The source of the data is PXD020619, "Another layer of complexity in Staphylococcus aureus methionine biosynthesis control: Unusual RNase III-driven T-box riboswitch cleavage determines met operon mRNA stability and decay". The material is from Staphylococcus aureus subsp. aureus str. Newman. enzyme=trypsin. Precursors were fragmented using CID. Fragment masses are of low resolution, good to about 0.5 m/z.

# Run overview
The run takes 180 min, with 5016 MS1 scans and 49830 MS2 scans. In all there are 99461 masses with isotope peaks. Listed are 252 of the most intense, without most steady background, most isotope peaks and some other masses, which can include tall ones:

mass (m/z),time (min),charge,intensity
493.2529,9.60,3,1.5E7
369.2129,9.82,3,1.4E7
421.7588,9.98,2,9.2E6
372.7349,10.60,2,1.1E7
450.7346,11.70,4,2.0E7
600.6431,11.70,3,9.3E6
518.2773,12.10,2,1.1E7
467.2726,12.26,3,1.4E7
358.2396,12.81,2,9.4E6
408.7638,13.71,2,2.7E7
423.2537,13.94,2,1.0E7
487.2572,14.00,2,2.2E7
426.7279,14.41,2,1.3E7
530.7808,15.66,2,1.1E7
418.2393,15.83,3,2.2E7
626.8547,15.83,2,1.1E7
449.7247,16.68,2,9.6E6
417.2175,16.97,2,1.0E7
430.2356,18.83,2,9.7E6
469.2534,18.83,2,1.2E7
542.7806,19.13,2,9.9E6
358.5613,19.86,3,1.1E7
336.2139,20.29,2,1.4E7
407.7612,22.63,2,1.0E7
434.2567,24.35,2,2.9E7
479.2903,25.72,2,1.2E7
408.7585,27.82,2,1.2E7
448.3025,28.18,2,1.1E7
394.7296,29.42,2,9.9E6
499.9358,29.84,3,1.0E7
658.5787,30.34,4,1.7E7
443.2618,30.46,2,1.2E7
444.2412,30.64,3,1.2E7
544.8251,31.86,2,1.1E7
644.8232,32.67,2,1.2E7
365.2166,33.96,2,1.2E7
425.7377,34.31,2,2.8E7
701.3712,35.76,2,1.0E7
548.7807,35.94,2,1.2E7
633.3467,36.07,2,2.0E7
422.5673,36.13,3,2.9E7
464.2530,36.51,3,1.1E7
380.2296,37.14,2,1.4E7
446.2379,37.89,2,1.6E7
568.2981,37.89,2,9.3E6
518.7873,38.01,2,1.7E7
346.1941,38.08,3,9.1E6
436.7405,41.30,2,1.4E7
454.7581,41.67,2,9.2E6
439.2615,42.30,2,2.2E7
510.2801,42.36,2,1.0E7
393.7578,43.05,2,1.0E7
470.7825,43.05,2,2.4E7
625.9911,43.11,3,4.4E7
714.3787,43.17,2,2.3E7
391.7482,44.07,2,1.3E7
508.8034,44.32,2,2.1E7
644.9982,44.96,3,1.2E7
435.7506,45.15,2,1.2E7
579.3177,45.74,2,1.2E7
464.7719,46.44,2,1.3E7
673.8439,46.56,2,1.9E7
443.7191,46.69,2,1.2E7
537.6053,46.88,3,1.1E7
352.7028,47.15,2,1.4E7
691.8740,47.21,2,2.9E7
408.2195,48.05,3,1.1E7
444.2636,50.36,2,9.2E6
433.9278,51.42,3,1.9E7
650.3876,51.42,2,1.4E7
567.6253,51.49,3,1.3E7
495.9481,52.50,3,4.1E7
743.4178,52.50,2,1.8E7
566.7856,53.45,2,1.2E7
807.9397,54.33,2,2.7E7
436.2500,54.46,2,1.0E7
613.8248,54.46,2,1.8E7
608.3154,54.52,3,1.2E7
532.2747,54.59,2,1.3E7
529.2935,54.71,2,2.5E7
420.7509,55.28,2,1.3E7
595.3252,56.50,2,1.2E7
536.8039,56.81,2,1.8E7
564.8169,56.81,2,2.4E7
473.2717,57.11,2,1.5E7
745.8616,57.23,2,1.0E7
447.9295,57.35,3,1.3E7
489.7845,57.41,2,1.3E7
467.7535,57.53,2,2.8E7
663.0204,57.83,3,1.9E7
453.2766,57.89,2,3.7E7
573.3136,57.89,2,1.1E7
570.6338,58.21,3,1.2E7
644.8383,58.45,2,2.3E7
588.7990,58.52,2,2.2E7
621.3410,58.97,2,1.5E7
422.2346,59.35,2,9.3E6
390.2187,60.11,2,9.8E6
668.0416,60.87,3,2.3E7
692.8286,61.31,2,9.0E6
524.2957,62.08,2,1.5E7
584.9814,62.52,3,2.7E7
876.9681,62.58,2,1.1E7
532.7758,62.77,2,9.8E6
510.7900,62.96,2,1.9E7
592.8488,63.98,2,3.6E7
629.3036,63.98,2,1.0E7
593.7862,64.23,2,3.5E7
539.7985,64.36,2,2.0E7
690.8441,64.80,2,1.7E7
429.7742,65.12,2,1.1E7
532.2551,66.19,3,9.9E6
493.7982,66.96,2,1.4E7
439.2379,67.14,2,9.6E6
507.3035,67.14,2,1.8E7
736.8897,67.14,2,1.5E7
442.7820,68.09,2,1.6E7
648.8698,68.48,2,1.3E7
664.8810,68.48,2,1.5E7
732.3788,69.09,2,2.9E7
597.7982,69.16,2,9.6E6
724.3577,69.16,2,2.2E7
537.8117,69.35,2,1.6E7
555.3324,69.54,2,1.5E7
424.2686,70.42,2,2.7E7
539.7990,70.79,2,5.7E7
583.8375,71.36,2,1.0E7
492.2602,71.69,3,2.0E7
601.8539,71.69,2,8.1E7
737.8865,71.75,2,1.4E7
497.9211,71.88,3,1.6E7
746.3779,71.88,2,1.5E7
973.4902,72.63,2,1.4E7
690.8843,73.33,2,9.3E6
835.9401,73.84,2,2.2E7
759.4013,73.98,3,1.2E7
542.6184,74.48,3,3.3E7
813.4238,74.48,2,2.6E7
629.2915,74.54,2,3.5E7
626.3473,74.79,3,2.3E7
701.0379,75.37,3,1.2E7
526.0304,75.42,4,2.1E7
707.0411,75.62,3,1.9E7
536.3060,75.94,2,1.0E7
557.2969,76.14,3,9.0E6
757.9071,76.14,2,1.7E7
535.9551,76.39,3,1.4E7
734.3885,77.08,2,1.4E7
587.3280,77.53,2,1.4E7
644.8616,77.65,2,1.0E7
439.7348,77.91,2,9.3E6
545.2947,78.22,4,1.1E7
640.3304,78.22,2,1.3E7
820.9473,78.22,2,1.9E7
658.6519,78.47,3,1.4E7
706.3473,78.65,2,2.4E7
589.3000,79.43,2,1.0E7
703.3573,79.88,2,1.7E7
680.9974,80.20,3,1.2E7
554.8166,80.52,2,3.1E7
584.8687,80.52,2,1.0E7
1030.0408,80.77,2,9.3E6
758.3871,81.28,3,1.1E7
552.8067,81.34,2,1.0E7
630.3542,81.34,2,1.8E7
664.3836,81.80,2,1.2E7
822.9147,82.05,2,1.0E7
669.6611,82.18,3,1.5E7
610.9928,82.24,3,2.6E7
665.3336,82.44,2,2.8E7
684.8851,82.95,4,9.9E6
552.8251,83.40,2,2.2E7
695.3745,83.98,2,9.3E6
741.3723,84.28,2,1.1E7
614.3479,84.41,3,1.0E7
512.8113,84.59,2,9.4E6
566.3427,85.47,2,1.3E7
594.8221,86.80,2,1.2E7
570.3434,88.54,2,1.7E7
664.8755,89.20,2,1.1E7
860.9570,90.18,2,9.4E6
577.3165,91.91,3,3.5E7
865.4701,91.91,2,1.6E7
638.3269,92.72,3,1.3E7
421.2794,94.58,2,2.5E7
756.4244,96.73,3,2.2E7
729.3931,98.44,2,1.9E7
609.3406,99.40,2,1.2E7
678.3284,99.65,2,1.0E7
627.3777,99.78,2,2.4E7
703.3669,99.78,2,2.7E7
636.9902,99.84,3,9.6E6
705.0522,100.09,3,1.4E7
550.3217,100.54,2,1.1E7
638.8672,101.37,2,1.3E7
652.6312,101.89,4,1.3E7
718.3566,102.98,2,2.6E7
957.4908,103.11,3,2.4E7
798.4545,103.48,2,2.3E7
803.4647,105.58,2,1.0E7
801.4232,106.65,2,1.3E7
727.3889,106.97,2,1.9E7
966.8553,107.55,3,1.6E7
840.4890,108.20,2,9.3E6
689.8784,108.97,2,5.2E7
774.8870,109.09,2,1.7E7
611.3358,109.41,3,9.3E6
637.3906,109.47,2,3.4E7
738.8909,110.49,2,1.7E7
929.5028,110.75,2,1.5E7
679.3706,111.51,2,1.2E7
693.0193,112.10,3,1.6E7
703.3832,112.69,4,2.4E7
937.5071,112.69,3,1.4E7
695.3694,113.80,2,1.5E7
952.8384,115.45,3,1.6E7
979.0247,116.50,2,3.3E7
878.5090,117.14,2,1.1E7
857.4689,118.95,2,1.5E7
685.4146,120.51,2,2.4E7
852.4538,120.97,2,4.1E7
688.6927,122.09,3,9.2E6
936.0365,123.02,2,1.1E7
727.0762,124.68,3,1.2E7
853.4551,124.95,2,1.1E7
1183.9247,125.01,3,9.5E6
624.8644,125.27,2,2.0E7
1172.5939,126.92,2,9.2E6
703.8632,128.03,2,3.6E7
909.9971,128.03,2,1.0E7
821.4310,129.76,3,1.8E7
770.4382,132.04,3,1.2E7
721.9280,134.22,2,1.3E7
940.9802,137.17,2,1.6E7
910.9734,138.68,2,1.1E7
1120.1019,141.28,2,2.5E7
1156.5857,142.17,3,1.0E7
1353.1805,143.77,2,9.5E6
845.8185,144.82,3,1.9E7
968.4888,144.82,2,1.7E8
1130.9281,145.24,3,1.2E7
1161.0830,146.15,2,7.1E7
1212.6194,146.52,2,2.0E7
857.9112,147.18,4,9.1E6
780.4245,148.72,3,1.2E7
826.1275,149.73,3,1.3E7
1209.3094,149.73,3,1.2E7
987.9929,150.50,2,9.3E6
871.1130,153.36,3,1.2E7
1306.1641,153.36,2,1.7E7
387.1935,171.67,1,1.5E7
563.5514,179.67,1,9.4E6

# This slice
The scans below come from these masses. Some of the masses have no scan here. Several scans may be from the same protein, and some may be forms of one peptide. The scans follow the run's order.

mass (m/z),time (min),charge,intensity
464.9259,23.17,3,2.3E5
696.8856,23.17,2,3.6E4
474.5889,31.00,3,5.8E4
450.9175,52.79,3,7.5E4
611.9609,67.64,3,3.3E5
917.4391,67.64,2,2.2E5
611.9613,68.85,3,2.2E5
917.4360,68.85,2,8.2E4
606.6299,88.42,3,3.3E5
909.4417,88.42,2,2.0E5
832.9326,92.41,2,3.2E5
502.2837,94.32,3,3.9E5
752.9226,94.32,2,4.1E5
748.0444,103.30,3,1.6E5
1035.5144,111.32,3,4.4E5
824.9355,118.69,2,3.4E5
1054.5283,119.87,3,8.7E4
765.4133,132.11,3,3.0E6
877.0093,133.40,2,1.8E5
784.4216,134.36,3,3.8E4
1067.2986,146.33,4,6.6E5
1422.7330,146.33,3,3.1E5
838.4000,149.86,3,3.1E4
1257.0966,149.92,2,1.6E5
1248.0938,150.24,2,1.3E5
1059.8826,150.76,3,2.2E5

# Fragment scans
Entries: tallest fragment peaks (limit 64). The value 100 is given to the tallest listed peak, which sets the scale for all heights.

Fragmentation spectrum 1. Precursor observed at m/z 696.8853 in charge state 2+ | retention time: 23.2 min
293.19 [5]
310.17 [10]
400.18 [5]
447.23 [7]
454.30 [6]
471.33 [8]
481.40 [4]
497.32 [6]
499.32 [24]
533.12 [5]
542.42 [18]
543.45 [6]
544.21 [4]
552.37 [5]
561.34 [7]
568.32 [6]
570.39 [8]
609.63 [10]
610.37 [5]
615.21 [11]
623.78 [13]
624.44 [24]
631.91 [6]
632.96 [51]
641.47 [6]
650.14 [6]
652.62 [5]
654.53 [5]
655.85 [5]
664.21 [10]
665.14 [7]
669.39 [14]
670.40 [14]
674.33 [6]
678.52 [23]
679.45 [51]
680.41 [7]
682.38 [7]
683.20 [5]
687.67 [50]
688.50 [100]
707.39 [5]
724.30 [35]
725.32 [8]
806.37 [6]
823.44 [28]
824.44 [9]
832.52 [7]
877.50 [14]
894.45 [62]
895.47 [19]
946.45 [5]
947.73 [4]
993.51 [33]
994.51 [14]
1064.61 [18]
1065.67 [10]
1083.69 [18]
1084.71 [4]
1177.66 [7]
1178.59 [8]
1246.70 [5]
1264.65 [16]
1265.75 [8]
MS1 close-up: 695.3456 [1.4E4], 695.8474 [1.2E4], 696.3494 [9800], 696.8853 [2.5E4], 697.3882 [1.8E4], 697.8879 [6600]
Peak labels: 293.19 is y2-NH3, 310.17 is y2, 400.18 is b4, 447.23 is y3, 471.33 is a5, 481.40 is b5-H2O, 497.32 is y8^2, 499.32 is b5, 542.42 is b10^2 or a6, 552.37 is b6-H2O, 561.34 is y4, 570.39 is b6, 623.78 is b11^2 or y11-H2O^2, 632.96 is y11^2, 641.47 is a7, 669.39 is b7, 687.67 is prec-H2O^2, 707.39 is y5-NH3, 724.30 is y5, 725.32 is y5 isotope, 806.37 is y6-NH3, 823.44 is y6, 824.44 is y6 isotope, 832.52 is b8, 877.50 is y7-NH3, 894.45 is y7, 895.47 is y7 isotope, 946.45 is b9, 993.51 is y8, 994.51 is y8 isotope, 1064.61 is y9, 1065.67 is y9 isotope, 1083.69 is b10, 1084.71 is b10 isotope, 1177.66 is y10, 1264.65 is y11, 1265.75 is y11 isotope
Top candidate: KSLAVAVYNHYK
Est. probability: 99%

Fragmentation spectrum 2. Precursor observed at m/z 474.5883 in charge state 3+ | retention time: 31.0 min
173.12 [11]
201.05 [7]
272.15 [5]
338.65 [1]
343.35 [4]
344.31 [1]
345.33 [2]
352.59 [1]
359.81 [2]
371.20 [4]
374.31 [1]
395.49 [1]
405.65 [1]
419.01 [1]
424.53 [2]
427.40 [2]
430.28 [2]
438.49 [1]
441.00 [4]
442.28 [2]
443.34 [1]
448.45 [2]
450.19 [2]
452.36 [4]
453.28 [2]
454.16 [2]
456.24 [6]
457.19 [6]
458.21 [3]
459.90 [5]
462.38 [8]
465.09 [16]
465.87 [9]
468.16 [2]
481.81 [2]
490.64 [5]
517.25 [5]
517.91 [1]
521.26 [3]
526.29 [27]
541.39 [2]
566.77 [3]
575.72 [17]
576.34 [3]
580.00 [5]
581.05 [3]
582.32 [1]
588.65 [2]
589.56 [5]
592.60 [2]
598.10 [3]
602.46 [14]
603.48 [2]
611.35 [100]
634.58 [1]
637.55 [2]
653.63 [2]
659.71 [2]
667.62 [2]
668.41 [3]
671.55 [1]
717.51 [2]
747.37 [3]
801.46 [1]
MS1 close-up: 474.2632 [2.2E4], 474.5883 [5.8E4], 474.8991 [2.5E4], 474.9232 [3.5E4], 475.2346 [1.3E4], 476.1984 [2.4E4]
Peak labels: 173.12 is a2, 201.05 is b2, 272.15 is b3, 371.20 is b4, 442.28 is b5, 490.64 is y7^2, 526.29 is y8^2, 541.39 is b6, 575.72 is y9^2, 602.46 is y10-H2O^2, 611.35 is y10^2
Top candidate: SLAVAVYN(deam)HYKR
Est. probability: 95%

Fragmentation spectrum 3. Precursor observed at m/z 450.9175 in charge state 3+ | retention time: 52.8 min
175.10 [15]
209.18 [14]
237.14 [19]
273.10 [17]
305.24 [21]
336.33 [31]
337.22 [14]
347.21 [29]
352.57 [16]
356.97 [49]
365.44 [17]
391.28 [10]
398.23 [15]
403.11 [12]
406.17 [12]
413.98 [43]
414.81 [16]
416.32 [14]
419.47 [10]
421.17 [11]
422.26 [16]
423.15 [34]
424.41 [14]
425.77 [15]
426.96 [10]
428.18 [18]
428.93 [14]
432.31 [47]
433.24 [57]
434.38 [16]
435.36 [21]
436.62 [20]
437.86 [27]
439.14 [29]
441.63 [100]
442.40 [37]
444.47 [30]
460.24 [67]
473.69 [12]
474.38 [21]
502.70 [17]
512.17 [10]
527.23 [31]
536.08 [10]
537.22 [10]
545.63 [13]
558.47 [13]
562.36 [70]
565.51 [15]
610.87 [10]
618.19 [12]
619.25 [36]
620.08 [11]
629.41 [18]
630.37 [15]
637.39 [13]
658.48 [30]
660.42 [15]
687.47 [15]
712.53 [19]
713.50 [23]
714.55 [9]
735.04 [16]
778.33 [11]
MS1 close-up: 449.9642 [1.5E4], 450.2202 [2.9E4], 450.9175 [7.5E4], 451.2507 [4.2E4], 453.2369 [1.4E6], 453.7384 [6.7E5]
Peak labels: nothing assigned
Top candidate: no reliable match

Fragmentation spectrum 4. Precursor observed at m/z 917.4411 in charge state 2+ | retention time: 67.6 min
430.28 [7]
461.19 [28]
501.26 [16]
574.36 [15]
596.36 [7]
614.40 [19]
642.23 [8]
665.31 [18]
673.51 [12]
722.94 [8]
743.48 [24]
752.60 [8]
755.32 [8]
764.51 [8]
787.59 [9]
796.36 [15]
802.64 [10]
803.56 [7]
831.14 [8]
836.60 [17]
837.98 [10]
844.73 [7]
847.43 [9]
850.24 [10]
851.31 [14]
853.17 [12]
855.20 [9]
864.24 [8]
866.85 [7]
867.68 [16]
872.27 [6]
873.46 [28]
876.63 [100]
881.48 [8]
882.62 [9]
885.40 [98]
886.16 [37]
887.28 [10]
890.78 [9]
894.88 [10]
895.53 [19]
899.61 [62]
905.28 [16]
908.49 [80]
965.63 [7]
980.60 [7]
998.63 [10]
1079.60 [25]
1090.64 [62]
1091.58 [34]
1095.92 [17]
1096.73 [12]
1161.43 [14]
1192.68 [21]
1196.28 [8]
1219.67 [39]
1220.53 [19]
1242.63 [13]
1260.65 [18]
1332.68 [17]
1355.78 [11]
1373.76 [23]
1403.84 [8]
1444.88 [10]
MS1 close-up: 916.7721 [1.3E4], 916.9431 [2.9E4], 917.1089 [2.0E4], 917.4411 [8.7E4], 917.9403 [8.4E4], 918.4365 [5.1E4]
Peak labels: 461.19 is y4, 574.36 is y5, 614.40 is a5, 642.23 is b5, 665.31 is y11^2, 673.51 is y6, 722.94 is y12^2, 755.32 is b6, 796.36 is y13^2, 836.60 is y7, 853.17 is y14^2, 908.49 is prec-H2O^2, 965.63 is y8, 980.60 is b8-H2O, 998.63 is b8, 1079.60 is y9, 1161.43 is b9, 1192.68 is y10, 1242.63 is b10-H2O, 1260.65 is b10, 1355.78 is b11-H2O, 1373.76 is b11, 1444.88 is y12
Top candidate: EIM(ox)DHLNEYVIGQEK
Est. probability: 99%

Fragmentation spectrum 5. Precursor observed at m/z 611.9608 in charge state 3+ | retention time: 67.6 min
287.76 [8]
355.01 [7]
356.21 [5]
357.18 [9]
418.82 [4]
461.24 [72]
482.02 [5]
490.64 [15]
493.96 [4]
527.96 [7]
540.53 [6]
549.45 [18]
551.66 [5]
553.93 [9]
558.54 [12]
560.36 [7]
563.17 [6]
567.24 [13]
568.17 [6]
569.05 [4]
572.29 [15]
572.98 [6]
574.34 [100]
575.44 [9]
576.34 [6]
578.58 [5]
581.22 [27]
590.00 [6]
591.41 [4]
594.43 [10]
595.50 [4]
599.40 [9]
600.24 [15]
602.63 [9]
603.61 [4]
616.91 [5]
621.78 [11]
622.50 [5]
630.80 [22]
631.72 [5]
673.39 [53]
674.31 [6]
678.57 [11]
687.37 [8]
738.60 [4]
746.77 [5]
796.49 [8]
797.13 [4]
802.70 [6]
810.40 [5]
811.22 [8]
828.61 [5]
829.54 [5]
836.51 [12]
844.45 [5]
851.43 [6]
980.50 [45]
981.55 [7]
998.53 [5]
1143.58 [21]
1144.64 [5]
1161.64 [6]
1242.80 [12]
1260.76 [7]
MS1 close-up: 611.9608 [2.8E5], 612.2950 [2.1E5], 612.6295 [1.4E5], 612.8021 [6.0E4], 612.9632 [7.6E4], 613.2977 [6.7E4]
The same neutral mass as scan 4, in a different charge state and at about the same time. Recurring here: scan 4's b8, b9, b10, y4, y5, y6, y7 and y13^2.
Peak labels: 287.76 is y5^2, 418.82 is y7^2, 461.24 is y4, 490.64 is b8-H2O^2, 540.53 is y9^2, 572.29 is b9-H2O^2, 574.34 is y5, 575.44 is y5 isotope, 581.22 is b9^2, 621.78 is b10-H2O^2, 630.80 is b10^2, 673.39 is y6, 674.31 is y6 isotope, 678.57 is b11-H2O^2, 687.37 is b11^2, 796.49 is y13^2, 836.51 is y7, 851.43 is b7-H2O, 980.50 is b8-H2O, 981.55 is b8-H2O isotope, 998.53 is b8, 1143.58 is b9-H2O, 1144.64 is b9-H2O isotope, 1161.64 is b9, 1260.76 is b10
Top candidate: EIM(ox)DHLNEYVIGQEK
Est. probability: 99%

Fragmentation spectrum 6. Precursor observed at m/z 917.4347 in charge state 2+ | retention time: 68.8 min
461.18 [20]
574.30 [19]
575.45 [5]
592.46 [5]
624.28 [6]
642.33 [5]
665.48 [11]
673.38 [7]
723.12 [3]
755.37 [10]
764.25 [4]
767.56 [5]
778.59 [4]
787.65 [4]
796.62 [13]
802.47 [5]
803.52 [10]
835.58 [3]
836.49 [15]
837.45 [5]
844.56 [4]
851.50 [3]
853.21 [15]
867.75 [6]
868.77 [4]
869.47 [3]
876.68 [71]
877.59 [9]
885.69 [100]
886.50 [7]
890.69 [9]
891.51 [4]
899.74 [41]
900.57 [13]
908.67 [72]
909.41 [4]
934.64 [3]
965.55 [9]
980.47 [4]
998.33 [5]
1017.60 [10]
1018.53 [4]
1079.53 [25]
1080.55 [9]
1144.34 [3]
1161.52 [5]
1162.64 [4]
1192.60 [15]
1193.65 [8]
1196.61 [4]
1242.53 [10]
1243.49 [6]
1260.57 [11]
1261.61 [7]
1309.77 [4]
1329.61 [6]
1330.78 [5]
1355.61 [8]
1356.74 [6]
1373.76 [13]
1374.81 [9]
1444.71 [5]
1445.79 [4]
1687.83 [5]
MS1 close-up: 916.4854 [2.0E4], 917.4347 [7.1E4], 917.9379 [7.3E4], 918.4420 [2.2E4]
The same neutral mass as scan 5, in a different charge state. The peaks in common include that scan's b8, b9, b10, y4, y5, y6, y7 and y13^2.
Peak labels: 461.18 is y4, 574.30 is y5, 575.45 is y5 isotope, 624.28 is b5-H2O, 642.33 is b5, 665.48 is y11^2, 673.38 is y6, 755.37 is b6, 796.62 is y13^2, 836.49 is y7, 837.45 is y7 isotope, 851.50 is b7-H2O, 853.21 is y14^2, 869.47 is b7, 908.67 is prec-H2O^2, 965.55 is y8, 980.47 is b8-H2O, 998.33 is b8, 1079.53 is y9, 1080.55 is y9 isotope, 1161.52 is b9, 1162.64 is b9 isotope, 1192.60 is y10, 1193.65 is y10 isotope, 1242.53 is b10-H2O, 1260.57 is b10, 1261.61 is b10 isotope, 1329.61 is y11, 1330.78 is y11 isotope, 1355.61 is b11-H2O, 1373.76 is b11, 1374.81 is b11 isotope, 1444.71 is y12, 1445.79 is y12 isotope
Top candidate: EIM(ox)DHLNEYVIGQEK
Est. probability: 99%

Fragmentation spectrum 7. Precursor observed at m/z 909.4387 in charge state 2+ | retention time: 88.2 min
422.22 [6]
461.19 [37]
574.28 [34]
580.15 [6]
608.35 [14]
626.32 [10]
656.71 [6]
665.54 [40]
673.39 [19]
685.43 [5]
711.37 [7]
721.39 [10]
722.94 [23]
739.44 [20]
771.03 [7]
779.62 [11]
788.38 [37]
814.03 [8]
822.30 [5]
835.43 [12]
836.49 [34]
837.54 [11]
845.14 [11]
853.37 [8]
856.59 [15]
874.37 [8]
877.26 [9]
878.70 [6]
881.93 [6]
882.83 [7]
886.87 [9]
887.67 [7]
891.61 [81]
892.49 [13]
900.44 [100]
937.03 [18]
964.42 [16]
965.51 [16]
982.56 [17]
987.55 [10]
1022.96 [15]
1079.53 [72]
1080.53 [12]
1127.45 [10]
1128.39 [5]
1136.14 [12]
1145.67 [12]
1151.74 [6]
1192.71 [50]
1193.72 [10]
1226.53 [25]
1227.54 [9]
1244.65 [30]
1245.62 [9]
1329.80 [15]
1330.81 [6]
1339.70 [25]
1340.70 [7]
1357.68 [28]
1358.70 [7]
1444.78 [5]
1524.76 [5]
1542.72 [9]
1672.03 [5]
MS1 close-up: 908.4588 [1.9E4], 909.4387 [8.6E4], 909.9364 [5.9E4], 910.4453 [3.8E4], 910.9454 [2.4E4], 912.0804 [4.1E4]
Relative to scan 6, the neutral mass is about 15.99 Da lighter. Shared peaks include that scan's y6, y7, y8, y9, y10, y11, y11^2 and y12. Shifted by that mass: scan 6's b5 to 626.32, b6 to 739.44, b7 to 853.37, b8 to 982.56, b9 to 1145.67.
Peak labels: 461.19 is y4, 574.28 is y5, 608.35 is b5-H2O, 626.32 is b5, 665.54 is y11^2, 673.39 is y6, 711.37 is a6, 721.39 is b6-H2O, 722.94 is y12^2, 739.44 is b6, 779.62 is y13-H2O^2, 788.38 is y13^2, 835.43 is b7-H2O, 836.49 is y7, 837.54 is y7 isotope, 845.14 is y14^2, 853.37 is b7, 900.44 is prec-H2O^2, 964.42 is b8-H2O, 965.51 is y8, 982.56 is b8, 1079.53 is y9, 1080.53 is y9 isotope, 1127.45 is b9-H2O, 1145.67 is b9, 1192.71 is y10, 1193.72 is y10 isotope, 1226.53 is b10-H2O, 1244.65 is b10, 1245.62 is b10 isotope, 1329.80 is y11, 1330.81 is y11 isotope, 1339.70 is b11-H2O, 1357.68 is b11, 1358.70 is b11 isotope, 1444.78 is y12, 1524.76 is b13-H2O, 1542.72 is b13
Top candidate: EIMDHLNEYVIGQEK
Est. probability: 99%

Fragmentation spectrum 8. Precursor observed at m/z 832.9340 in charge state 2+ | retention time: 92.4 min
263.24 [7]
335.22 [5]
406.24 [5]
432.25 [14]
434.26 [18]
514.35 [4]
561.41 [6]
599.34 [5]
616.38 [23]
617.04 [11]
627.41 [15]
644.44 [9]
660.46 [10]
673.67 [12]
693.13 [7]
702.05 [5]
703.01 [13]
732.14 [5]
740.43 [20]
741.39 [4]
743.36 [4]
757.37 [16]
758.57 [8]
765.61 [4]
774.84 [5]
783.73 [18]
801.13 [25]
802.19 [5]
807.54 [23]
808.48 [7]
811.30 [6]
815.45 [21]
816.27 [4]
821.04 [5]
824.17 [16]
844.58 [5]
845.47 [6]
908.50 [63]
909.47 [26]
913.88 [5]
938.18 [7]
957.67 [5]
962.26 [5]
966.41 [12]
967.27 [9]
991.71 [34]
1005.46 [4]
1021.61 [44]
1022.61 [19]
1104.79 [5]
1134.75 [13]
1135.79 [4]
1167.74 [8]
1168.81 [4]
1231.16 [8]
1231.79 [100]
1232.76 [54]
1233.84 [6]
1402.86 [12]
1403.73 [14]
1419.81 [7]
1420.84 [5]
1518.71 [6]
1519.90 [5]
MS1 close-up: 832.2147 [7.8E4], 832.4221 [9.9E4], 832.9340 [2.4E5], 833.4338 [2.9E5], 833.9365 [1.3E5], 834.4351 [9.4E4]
Peak labels: 263.24 is b2, 406.24 is a4, 432.25 is y4, 434.26 is b4, 514.35 is b5-NH3, 561.41 is y5, 616.38 is a6 or y11^2, 627.41 is b6-NH3, 644.44 is b6, 660.46 is y6, 673.67 is y12^2, 702.05 is y13^2, 740.43 is b7-NH3, 741.39 is b7-NH3 isotope, 757.37 is b7, 758.57 is b7 isotope, 783.73 is y14^2, 807.54 is y7, 808.48 is y7 isotope, 824.17 is prec-H2O^2, 908.50 is y8, 909.47 is y8 isotope, 1005.46 is b9, 1021.61 is y9, 1022.61 is y9 isotope, 1104.79 is b10, 1134.75 is y10, 1135.79 is y10 isotope, 1231.79 is y11, 1232.76 is y11 isotope, 1402.86 is y13, 1419.81 is b13, 1420.84 is b13 isotope, 1518.71 is b14, 1519.90 is b14 isotope
Top candidate: VYGNPILTM(ox)VEGEVK
Est. probability: 99%

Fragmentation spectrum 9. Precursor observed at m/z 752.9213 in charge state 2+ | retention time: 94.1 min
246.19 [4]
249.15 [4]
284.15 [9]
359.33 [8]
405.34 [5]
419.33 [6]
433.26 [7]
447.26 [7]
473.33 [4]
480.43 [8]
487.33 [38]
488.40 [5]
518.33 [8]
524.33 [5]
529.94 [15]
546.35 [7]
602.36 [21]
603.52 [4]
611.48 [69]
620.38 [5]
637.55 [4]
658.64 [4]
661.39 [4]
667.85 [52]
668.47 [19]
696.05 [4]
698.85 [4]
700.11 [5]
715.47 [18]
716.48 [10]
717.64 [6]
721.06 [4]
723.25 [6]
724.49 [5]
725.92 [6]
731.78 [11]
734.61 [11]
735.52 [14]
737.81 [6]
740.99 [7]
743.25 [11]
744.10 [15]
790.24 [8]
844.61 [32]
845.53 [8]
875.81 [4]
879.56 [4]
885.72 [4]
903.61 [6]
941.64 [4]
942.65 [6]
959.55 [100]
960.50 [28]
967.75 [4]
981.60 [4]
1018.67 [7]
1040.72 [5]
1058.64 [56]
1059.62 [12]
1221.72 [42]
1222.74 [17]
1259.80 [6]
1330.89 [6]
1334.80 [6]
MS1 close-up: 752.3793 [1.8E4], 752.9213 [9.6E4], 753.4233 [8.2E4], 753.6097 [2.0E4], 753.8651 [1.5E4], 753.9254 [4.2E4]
Peak labels: 246.19 is y2, 284.15 is b3, 359.33 is y3, 419.33 is a4, 447.26 is b4, 480.43 is y8^2, 487.33 is y4, 488.40 is y4 isotope, 518.33 is a5, 529.94 is y9^2, 546.35 is b5, 602.36 is y5, 603.52 is y5 isotope, 611.48 is y10^2, 661.39 is b6, 667.85 is y11^2, 715.47 is y6, 716.48 is y6 isotope, 744.10 is prec-H2O^2, 844.61 is y7, 845.53 is y7 isotope, 903.61 is b8, 941.64 is y8-H2O, 959.55 is y8, 960.50 is y8 isotope, 1018.67 is b9, 1040.72 is y9-H2O, 1058.64 is y9, 1059.62 is y9 isotope, 1221.72 is y10, 1222.74 is y10 isotope, 1259.80 is b11, 1330.89 is b12, 1334.80 is y11
Top candidate: GIIYVDEIDKIAR
Est. probability: 99%

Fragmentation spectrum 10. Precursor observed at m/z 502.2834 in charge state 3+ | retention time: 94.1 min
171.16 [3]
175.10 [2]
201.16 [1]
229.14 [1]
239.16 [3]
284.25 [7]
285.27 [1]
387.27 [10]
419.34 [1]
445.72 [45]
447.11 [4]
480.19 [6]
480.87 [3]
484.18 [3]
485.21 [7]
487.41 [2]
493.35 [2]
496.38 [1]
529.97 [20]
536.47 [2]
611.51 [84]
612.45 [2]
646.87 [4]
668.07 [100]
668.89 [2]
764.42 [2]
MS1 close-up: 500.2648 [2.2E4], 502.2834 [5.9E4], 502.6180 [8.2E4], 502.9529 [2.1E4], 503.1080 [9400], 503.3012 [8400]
The same neutral mass as scan 9, at another charge and at about the same time. Shared peaks include that scan's b3, y4, y8^2, y9^2, y10^2 and y11^2.
Peak labels: 171.16 is b2, 175.10 is y1, 239.16 is y6^3, 284.25 is b3, 445.72 is y11^3, 480.19 is y8^2, 487.41 is y4, 529.97 is y9^2, 611.51 is y10^2, 668.07 is y11^2
Top candidate: GIIYVDEIDKIAR
Est. probability: 99%

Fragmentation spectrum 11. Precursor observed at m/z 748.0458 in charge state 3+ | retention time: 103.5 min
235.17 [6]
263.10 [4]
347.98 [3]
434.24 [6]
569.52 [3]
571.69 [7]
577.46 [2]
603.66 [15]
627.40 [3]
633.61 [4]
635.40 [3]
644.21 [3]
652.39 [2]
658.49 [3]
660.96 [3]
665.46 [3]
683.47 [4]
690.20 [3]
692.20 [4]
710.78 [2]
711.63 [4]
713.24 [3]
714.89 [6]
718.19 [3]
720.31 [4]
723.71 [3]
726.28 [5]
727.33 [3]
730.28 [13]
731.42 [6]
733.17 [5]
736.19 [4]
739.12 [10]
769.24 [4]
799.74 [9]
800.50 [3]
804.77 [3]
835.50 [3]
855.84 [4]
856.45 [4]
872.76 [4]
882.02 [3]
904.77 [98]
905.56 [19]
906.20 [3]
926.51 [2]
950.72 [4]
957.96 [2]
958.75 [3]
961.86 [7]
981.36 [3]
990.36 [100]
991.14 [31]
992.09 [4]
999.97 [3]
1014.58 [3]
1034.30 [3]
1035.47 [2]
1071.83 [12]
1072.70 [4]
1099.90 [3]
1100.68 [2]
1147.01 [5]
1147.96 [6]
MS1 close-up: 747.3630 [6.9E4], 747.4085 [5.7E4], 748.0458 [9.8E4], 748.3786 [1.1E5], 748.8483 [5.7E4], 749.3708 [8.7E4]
Peak labels: 235.17 is a2, 263.10 is b2, 434.24 is b4, 569.52 is y10^2, 603.66 is y16^3, 644.21 is b6, 799.74 is y14^2, 904.77 is y16^2, 990.36 is y18^2 or b18^2, 1071.83 is y19^2
Top candidate: VYGNPILTM(ox)VEGEVKFEGDK at M+1
Est. probability: 98%

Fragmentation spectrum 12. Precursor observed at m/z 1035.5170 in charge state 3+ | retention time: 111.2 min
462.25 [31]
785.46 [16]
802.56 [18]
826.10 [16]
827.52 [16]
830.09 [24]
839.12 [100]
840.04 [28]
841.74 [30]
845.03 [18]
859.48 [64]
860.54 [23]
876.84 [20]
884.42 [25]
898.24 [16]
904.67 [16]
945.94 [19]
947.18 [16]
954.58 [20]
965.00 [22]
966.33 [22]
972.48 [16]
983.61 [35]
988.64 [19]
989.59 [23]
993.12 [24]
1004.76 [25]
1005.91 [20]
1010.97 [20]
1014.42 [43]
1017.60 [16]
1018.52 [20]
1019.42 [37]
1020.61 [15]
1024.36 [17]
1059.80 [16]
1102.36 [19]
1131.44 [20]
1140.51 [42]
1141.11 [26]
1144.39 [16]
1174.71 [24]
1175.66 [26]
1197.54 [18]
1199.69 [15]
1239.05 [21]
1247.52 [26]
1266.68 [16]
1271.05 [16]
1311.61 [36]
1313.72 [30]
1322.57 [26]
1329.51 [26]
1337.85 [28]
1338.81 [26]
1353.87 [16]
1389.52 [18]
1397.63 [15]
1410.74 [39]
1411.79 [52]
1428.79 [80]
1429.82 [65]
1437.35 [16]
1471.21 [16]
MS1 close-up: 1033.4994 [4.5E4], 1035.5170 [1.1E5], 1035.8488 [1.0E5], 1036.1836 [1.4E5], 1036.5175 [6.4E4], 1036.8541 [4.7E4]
Peak labels: 462.25 is y4, 785.46 is y7-NH3, 802.56 is y7, 839.12 is y15^2, 859.48 is y8, 860.54 is y8 isotope, 884.42 is b16^2, 966.33 is b17^2, 988.64 is y9, 1014.42 is b18-H2O^2, 1018.52 is y18^2, 1140.51 is y20^2, 1174.71 is y11, 1247.52 is y22^2, 1311.61 is y23^2, 1322.57 is b24^2, 1337.85 is y12 or y24-H2O^2, 1397.63 is y25^2, 1410.74 is b13-H2O, 1411.79 is b13-NH3, 1428.79 is b13, 1429.82 is b13 isotope
Top candidate: VVITAQTINEETEPELYDAEGNLINNSK
Est. probability: 90%

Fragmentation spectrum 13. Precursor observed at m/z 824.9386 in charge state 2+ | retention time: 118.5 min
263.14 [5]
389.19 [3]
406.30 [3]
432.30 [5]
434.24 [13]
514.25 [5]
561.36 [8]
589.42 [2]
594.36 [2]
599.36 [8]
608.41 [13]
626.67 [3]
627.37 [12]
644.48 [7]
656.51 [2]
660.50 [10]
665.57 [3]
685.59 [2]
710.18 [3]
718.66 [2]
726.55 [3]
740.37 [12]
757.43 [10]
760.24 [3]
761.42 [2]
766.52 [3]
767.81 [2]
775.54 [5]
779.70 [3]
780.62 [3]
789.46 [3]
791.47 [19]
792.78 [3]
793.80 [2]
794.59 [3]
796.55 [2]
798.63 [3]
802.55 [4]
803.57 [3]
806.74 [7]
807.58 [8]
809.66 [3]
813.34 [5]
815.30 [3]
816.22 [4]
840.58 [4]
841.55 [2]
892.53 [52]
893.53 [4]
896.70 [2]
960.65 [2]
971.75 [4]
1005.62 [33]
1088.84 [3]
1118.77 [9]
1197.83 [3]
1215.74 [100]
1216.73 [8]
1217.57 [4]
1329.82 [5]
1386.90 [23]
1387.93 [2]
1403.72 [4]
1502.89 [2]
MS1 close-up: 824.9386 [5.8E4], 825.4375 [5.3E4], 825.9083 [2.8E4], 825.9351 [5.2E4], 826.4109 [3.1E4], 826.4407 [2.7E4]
Relative to scan 8, this peptide measures about 15.99 Da lighter. The peaks in common include that scan's b2, b4, b6, b7, y4, y5 and y6. Shifted by that mass: that scan's b13 to 1403.72, b14 to 1502.89, y7 to 791.47, y8 to 892.53, y9 to 1005.62.
Peak labels: 263.14 is b2, 406.30 is a4, 432.30 is y4, 434.24 is b4, 514.25 is b5-NH3, 561.36 is y5, 608.41 is y11^2, 627.37 is b6-NH3, 644.48 is b6, 660.50 is y6, 665.57 is y12^2, 740.37 is b7-NH3, 757.43 is b7, 775.54 is y14^2, 791.47 is y7, 840.58 is b8-H2O, 892.53 is y8, 893.53 is y8 isotope, 1005.62 is y9, 1118.77 is y10, 1215.74 is y11, 1216.73 is y11 isotope, 1329.82 is y12, 1386.90 is y13, 1387.93 is y13 isotope, 1403.72 is b13, 1502.89 is b14
Top candidate: VYGNPILTMVEGEVK
Est. probability: 99%

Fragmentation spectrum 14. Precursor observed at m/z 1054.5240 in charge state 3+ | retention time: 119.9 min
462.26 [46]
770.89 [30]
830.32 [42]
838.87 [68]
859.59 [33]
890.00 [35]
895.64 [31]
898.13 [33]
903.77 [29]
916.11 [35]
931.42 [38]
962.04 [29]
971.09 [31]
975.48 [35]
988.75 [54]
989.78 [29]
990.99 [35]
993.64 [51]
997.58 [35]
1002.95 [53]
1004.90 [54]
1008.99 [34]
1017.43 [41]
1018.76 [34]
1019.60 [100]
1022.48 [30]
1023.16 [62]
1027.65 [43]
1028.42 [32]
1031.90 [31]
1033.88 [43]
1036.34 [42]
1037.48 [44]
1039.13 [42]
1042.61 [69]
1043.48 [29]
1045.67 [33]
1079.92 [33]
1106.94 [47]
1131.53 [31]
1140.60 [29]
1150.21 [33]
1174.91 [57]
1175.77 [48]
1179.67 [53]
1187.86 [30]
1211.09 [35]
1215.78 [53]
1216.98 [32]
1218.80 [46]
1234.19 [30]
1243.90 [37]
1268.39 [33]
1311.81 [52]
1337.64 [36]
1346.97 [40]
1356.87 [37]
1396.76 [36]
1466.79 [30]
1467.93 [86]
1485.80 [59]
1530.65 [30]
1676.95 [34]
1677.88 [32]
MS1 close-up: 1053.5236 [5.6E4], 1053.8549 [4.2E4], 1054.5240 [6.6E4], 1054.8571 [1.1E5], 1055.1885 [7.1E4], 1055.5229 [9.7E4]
Peak labels: 462.26 is y4, 838.87 is y15^2, 859.59 is y8, 903.77 is y16^2, 988.75 is y9, 989.78 is y9 isotope, 997.58 is b9, 1018.76 is y18^2, 1174.91 is y11, 1175.77 is y11 isotope, 1187.86 is y21-H2O^2, 1337.64 is y12, 1346.97 is y24^2, 1356.87 is b12, 1485.80 is b13, 1676.95 is y15, 1677.88 is y15 isotope
Top candidate: (cam)-VVITAQTINEETEPELYDAEGNLINNSK
Est. probability: 35%
Also possible: something else, 65%

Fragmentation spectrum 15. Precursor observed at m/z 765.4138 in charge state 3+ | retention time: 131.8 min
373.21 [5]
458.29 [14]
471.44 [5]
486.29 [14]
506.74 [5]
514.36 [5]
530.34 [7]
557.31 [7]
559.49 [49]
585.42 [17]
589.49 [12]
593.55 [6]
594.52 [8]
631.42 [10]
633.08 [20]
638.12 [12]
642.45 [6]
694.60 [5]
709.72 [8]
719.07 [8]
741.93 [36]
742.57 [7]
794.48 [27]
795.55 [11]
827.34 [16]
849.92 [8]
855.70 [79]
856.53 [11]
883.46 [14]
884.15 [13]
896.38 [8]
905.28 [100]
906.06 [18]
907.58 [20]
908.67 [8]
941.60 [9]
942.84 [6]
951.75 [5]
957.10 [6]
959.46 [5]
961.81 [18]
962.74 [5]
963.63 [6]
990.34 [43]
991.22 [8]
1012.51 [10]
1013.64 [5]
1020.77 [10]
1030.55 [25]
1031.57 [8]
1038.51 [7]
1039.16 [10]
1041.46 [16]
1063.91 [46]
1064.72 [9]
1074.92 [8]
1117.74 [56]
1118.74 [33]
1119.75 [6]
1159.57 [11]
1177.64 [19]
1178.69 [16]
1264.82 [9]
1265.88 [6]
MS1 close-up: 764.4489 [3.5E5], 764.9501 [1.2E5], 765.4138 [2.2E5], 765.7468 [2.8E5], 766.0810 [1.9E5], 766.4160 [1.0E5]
Peak labels: 373.21 is b4, 458.29 is a5, 471.44 is b10-H2O^2, 486.29 is b5, 506.74 is b11-H2O^2, 530.34 is y4, 559.49 is y9^2, 585.42 is b6, 589.49 is b12^2, 631.42 is y5, 633.08 is y10^2, 638.12 is b13^2, 642.45 is b7, 694.60 is b14^2, 719.07 is y12^2, 741.93 is y20^3 or b15-H2O^2, 794.48 is y6, 795.55 is y6 isotope, 827.34 is y14^2, 855.70 is y15^2, 883.46 is b17^2, 905.28 is y16^2, 907.58 is y7, 908.67 is y7 isotope, 951.75 is b18^2, 959.46 is b10, 961.81 is y17^2, 990.34 is y18^2, 1012.51 is b11-H2O, 1013.64 is b11-H2O isotope, 1020.77 is y8, 1030.55 is b11, 1031.57 is b11 isotope, 1063.91 is y19^2, 1074.92 is b20^2, 1117.74 is y9, 1118.74 is y9 isotope, 1177.64 is b12, 1178.69 is b12 isotope, 1264.82 is y10, 1265.88 is y10 isotope
Top candidate: APFGIVGSETAFPLLYTHFVK
Est. probability: 99%

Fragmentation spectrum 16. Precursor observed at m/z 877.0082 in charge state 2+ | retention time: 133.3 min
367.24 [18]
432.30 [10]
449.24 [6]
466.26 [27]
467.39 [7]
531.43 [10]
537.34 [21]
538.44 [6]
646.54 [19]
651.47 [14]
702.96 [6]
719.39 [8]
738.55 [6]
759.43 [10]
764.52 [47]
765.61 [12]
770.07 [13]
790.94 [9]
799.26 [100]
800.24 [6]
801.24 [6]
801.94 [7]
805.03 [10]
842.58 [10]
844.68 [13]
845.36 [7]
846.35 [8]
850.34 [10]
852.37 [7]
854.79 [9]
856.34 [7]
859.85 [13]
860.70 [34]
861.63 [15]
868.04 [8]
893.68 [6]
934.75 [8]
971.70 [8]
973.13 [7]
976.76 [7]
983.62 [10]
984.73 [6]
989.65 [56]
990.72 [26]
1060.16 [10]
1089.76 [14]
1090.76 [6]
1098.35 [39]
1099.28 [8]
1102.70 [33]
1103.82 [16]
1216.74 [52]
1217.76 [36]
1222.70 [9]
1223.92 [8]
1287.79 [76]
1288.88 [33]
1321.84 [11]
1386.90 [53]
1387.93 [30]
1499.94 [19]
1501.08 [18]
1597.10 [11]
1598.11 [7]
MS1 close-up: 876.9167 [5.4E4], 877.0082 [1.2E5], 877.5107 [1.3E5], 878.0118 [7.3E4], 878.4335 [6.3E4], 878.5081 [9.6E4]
Peak labels: 367.24 is b3, 432.30 is y4, 466.26 is b4, 467.39 is b4 isotope, 531.43 is y5, 537.34 is b5, 538.44 is b5 isotope, 646.54 is y6, 651.47 is b6, 759.43 is y7, 764.52 is b7, 765.61 is b7 isotope, 799.26 is y15^2, 842.58 is y8-H2O, 860.70 is y8, 861.63 is y8 isotope, 868.04 is prec-H2O^2, 893.68 is b8, 971.70 is y9-H2O, 976.76 is b9-H2O, 989.65 is y9, 990.72 is y9 isotope, 1089.76 is b10-H2O, 1102.70 is y10, 1103.82 is y10 isotope, 1216.74 is y11, 1217.76 is y11 isotope, 1222.70 is b11, 1287.79 is y12, 1288.88 is y12 isotope, 1321.84 is b12, 1386.90 is y13, 1387.93 is y13 isotope, 1499.94 is y14, 1501.08 is y14 isotope, 1597.10 is y15, 1598.11 is y15 isotope
Top candidate: (cam)-VPIVANLETLDVTALK
Est. probability: 85%
Also possible: something else, 15%

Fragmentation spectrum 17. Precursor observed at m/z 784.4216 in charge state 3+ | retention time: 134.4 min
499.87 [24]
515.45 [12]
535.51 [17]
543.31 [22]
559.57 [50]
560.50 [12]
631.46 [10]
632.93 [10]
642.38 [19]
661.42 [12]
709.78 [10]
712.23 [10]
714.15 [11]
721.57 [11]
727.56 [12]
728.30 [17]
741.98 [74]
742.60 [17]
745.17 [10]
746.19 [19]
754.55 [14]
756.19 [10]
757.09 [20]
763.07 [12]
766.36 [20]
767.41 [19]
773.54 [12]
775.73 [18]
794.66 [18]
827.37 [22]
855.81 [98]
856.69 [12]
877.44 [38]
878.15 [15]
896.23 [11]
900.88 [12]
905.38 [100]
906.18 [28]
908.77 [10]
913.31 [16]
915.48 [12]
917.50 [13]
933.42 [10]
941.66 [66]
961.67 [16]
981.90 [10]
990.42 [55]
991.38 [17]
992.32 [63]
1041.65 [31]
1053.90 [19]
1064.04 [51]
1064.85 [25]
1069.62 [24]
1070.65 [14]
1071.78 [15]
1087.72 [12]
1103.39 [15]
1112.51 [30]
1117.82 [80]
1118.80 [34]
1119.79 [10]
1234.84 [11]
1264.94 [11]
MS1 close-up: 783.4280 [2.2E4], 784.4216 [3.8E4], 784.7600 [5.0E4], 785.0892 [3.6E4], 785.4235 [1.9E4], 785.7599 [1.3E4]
Relative to scan 15, this peptide measures about 57.02 Da heavier. Shared peaks include that scan's y9, y9^2, y10^2, y15^2, y16^2, y17^2, y18^2 and y19^2. Moved by the same mass: that scan's b5 to 543.31, b6 to 642.38, b11 to 1087.72.
Peak labels: 543.31 is b5, 559.57 is y9^2, 631.46 is y5, 632.93 is y10^2, 642.38 is b6, 741.98 is y20^3, 855.81 is y15^2, 905.38 is y16^2, 915.48 is b9, 961.67 is y17^2, 990.42 is y18^2, 1053.90 is b19^2, 1064.04 is y19^2, 1087.72 is b11, 1103.39 is b20^2 or y20-H2O^2, 1112.51 is y20^2, 1117.82 is y9, 1118.80 is y9 isotope
Top candidate: (cam)-APFGIVGSETAFPLLYTHFVK
Est. probability: 75%
Also possible: something else, 25%

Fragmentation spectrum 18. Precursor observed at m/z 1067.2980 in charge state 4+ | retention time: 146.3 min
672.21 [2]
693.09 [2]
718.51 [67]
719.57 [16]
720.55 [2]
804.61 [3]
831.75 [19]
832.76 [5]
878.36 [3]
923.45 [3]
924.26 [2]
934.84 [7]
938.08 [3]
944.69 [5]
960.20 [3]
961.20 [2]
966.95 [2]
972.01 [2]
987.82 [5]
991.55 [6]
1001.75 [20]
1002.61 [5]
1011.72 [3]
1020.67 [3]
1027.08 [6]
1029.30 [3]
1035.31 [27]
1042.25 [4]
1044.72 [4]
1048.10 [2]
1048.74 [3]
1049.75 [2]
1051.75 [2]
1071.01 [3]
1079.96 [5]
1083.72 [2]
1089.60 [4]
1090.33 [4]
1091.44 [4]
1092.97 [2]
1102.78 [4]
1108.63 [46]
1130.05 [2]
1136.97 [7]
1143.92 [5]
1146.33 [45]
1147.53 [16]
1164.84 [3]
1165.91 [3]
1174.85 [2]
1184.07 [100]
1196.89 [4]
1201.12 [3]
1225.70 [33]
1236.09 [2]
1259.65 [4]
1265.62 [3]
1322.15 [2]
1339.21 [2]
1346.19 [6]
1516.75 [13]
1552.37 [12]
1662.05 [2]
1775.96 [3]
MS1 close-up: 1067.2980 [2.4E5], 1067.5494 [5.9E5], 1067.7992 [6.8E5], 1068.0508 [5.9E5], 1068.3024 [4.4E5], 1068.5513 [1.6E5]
Peak labels: 718.51 is y6, 719.57 is y6 isotope, 831.75 is y7, 832.76 is y7 isotope, 944.69 is y8, 1001.75 is y9, 1020.67 is b10, 1035.31 is b28^3 or y18-H2O^2, 1143.92 is y20^2, 1146.33 is b31^3, 1164.84 is y10, 1184.07 is b32^3, 1516.75 is b27^2, 1662.05 is b30^2
Top candidate: VIGFSSNEADKYDEQALLAQIRPEDLQAYGLIPEFIGR
Est. probability: 90%

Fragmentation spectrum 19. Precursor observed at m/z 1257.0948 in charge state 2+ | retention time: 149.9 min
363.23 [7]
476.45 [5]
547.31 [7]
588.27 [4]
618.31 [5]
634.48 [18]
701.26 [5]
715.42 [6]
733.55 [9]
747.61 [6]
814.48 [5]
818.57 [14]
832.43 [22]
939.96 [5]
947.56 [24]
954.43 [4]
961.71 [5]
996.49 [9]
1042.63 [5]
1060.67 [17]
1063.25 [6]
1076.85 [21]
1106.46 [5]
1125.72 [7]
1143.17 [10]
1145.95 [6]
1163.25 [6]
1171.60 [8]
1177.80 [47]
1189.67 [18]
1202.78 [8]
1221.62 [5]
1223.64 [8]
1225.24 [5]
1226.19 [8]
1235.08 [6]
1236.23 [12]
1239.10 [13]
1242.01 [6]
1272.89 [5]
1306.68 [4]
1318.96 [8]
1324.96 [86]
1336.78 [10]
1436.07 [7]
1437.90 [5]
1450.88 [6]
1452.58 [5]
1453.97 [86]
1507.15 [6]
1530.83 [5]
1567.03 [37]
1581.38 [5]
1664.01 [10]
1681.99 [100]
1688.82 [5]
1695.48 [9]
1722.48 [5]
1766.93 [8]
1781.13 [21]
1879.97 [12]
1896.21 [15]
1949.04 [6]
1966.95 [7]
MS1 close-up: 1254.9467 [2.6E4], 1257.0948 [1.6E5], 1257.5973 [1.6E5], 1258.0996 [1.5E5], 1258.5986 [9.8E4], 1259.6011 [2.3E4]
Peak labels: 363.23 is y3, 476.45 is y4, 547.31 is y5, 618.31 is b5, 634.48 is y6, 715.42 is b6-H2O, 733.55 is b6, 747.61 is y7, 814.48 is b7-H2O, 818.57 is y8, 832.43 is b7, 947.56 is b8 or y9, 1042.63 is b9-H2O, 1060.67 is b9, 1076.85 is y10, 1171.60 is b10-H2O, 1177.80 is y11, 1189.67 is b10, 1306.68 is y12-H2O, 1318.96 is b11-H2O, 1324.96 is y12, 1336.78 is b11, 1436.07 is y13-H2O, 1437.90 is b12, 1453.97 is y13, 1567.03 is y14, 1664.01 is y15-H2O, 1681.99 is y15, 1766.93 is b15, 1781.13 is y16, 1879.97 is b16, 1896.21 is y17, 1949.04 is b17-H2O, 1966.95 is b17
Top candidate: M(ox)LELDDVDLEFTEEALSAISEK
Est. probability: 99%

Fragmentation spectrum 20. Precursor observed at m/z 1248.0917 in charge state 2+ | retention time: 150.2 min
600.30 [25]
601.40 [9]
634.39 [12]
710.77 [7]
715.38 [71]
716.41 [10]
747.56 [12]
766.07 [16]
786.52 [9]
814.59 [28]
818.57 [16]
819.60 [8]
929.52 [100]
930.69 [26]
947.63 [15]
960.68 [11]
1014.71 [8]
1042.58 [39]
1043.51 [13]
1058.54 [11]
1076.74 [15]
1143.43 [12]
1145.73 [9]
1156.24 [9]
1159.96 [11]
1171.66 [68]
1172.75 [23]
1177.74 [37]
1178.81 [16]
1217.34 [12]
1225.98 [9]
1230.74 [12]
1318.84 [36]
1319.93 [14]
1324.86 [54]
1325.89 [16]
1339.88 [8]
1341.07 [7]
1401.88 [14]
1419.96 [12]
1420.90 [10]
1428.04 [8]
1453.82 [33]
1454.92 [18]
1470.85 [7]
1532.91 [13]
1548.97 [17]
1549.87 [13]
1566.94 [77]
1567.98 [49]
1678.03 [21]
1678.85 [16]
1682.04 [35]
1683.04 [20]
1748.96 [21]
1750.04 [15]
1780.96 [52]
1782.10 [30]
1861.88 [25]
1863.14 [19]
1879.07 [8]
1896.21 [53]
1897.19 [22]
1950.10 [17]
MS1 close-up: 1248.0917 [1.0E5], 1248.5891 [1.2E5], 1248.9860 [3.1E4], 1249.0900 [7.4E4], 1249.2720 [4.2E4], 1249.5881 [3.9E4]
Peak labels: 600.30 is b5, 601.40 is b5 isotope, 634.39 is y6, 715.38 is b6, 716.41 is b6 isotope, 747.56 is y7, 786.52 is a7, 814.59 is b7, 818.57 is y8, 819.60 is y8 isotope, 929.52 is b8, 930.69 is b8 isotope, 947.63 is y9, 1014.71 is a9, 1042.58 is b9, 1043.51 is b9 isotope, 1076.74 is y10, 1171.66 is b10, 1172.75 is b10 isotope, 1177.74 is y11, 1178.81 is y11 isotope, 1318.84 is b11, 1319.93 is b11 isotope, 1324.86 is y12, 1325.89 is y12 isotope, 1401.88 is b12-H2O, 1419.96 is b12, 1420.90 is b12 isotope, 1453.82 is y13, 1454.92 is y13 isotope, 1548.97 is b13 or y14-H2O, 1566.94 is y14, 1567.98 is y14 isotope, 1678.03 is b14, 1678.85 is b14 isotope, 1682.04 is y15, 1683.04 is y15 isotope, 1748.96 is b15, 1750.04 is b15 isotope, 1780.96 is y16, 1782.10 is y16 isotope, 1861.88 is b16, 1879.07 is y17-NH3, 1896.21 is y17, 1897.19 is y17 isotope
Top candidate: M(ox)LELD(-h2o)DVDLEFTEEALSAISEK
Est. probability: 40%
Also possible: M(ox)LE(-h2o)LDDVDLEFTEEALSAISEK, 35%; M(ox)LELDD(-h2o)VDLEFTEEALSAISEK, 10%

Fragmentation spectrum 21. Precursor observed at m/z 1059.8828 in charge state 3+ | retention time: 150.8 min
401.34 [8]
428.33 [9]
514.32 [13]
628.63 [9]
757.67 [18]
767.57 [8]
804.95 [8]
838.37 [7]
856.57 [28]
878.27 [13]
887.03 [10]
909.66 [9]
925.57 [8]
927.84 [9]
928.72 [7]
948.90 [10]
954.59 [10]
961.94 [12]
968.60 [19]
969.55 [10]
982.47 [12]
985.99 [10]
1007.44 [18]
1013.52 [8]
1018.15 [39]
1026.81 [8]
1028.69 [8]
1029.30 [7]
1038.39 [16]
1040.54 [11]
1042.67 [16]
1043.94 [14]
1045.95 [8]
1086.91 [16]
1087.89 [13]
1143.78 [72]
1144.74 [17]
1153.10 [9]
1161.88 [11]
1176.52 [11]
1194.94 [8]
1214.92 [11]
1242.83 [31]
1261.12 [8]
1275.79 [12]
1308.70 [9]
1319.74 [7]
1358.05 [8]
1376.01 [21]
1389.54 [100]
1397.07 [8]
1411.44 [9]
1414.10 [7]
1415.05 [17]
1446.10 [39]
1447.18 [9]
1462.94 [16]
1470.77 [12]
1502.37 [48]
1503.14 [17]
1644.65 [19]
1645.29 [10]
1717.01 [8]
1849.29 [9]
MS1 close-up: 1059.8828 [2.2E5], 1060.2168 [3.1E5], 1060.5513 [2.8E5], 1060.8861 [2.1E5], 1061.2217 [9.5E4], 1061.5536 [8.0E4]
Peak labels: 401.34 is y3, 428.33 is b4, 514.32 is y4, 628.63 is y5, 757.67 is y6, 767.57 is y14^2, 856.57 is b8 or y7, 878.27 is b18-H2O^2, 887.03 is b18^2, 909.66 is b9-H2O, 927.84 is b9, 954.59 is y8-NH3, 968.60 is b19^2, 982.47 is y18^2, 1018.15 is b20^2, 1042.67 is b10, 1086.91 is y9, 1087.89 is y9 isotope, 1143.78 is y10, 1144.74 is y10 isotope, 1161.88 is y22^2 or b23^2, 1214.92 is b12, 1242.83 is y11, 1275.79 is b25^2, 1376.01 is y26^2, 1389.54 is b27^2, 1415.05 is b14, 1446.10 is b28^2, 1462.94 is y13, 1502.37 is b29^2
Top candidate: TLNVPFAIADATSLTEAGYVGDDVENILLR
Est. probability: 99%

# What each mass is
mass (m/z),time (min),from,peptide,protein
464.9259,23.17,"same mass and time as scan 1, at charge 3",KSLAVAVYNHYK,clpX
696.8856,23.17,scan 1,KSLAVAVYNHYK,clpX
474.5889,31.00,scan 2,SLAVAVYN(deam)HYKR,clpX
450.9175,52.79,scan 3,unassigned,-
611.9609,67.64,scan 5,EIM(ox)DHLNEYVIGQEK,clpX
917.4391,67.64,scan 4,EIM(ox)DHLNEYVIGQEK,clpX
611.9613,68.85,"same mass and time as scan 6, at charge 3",EIM(ox)DHLNEYVIGQEK,clpX
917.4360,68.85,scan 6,EIM(ox)DHLNEYVIGQEK,clpX
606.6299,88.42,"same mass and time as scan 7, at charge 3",EIMDHLNEYVIGQEK,clpX
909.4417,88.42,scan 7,EIMDHLNEYVIGQEK,clpX
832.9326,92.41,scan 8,VYGNPILTM(ox)VEGEVK,pyrC
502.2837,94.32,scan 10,GIIYVDEIDKIAR,clpX
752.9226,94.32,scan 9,GIIYVDEIDKIAR,clpX
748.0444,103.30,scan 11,VYGNPILTM(ox)VEGEVKFEGDK at M+1,pyrC
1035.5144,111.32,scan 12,VVITAQTINEETEPELYDAEGNLINNSK,clpX
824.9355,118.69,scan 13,VYGNPILTMVEGEVK,pyrC
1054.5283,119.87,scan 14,(cam)-VVITAQTINEETEPELYDAEGNLINNSK (only a guess),"clpX, if the peptide is right"
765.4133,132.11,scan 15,APFGIVGSETAFPLLYTHFVK,pyrC
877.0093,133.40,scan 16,(cam)-VPIVANLETLDVTALK,clpX
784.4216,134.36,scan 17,(cam)-APFGIVGSETAFPLLYTHFVK (uncertain),"pyrC, if the peptide is right"
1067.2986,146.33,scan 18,VIGFSSNEADKYDEQALLAQIRPEDLQAYGLIPEFIGR,clpX
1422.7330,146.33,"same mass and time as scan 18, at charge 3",VIGFSSNEADKYDEQALLAQIRPEDLQAYGLIPEFIGR,clpX
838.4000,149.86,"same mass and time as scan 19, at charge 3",M(ox)LELDDVDLEFTEEALSAISEK,clpX
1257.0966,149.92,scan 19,M(ox)LELDDVDLEFTEEALSAISEK,clpX
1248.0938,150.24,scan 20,M(ox)LELD(-h2o)DVDLEFTEEALSAISEK (site uncertain),clpX
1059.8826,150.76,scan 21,TLNVPFAIADATSLTEAGYVGDDVENILLR,clpX

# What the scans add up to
- Scans 1, 2, 4, 5, 6, 7, 9, 10, 12, 16, 18, 19, 20 and 21: 9 peptides of ATP-dependent Clp protease ATP-binding subunit ClpX (clpX, A6QHK8). These scans cover residues 66-80, 83-95, 133-162, 177-189, 264-317, 334-355 and 390-417 of its 420 residues. Scan 14 may belong here too.
- Scans 8, 11, 13 and 15: 3 peptides of Dihydroorotase (pyrC, P65905). These scans cover residues 319-339 and 405-424 of its 424 residues. Scan 17 may belong here too.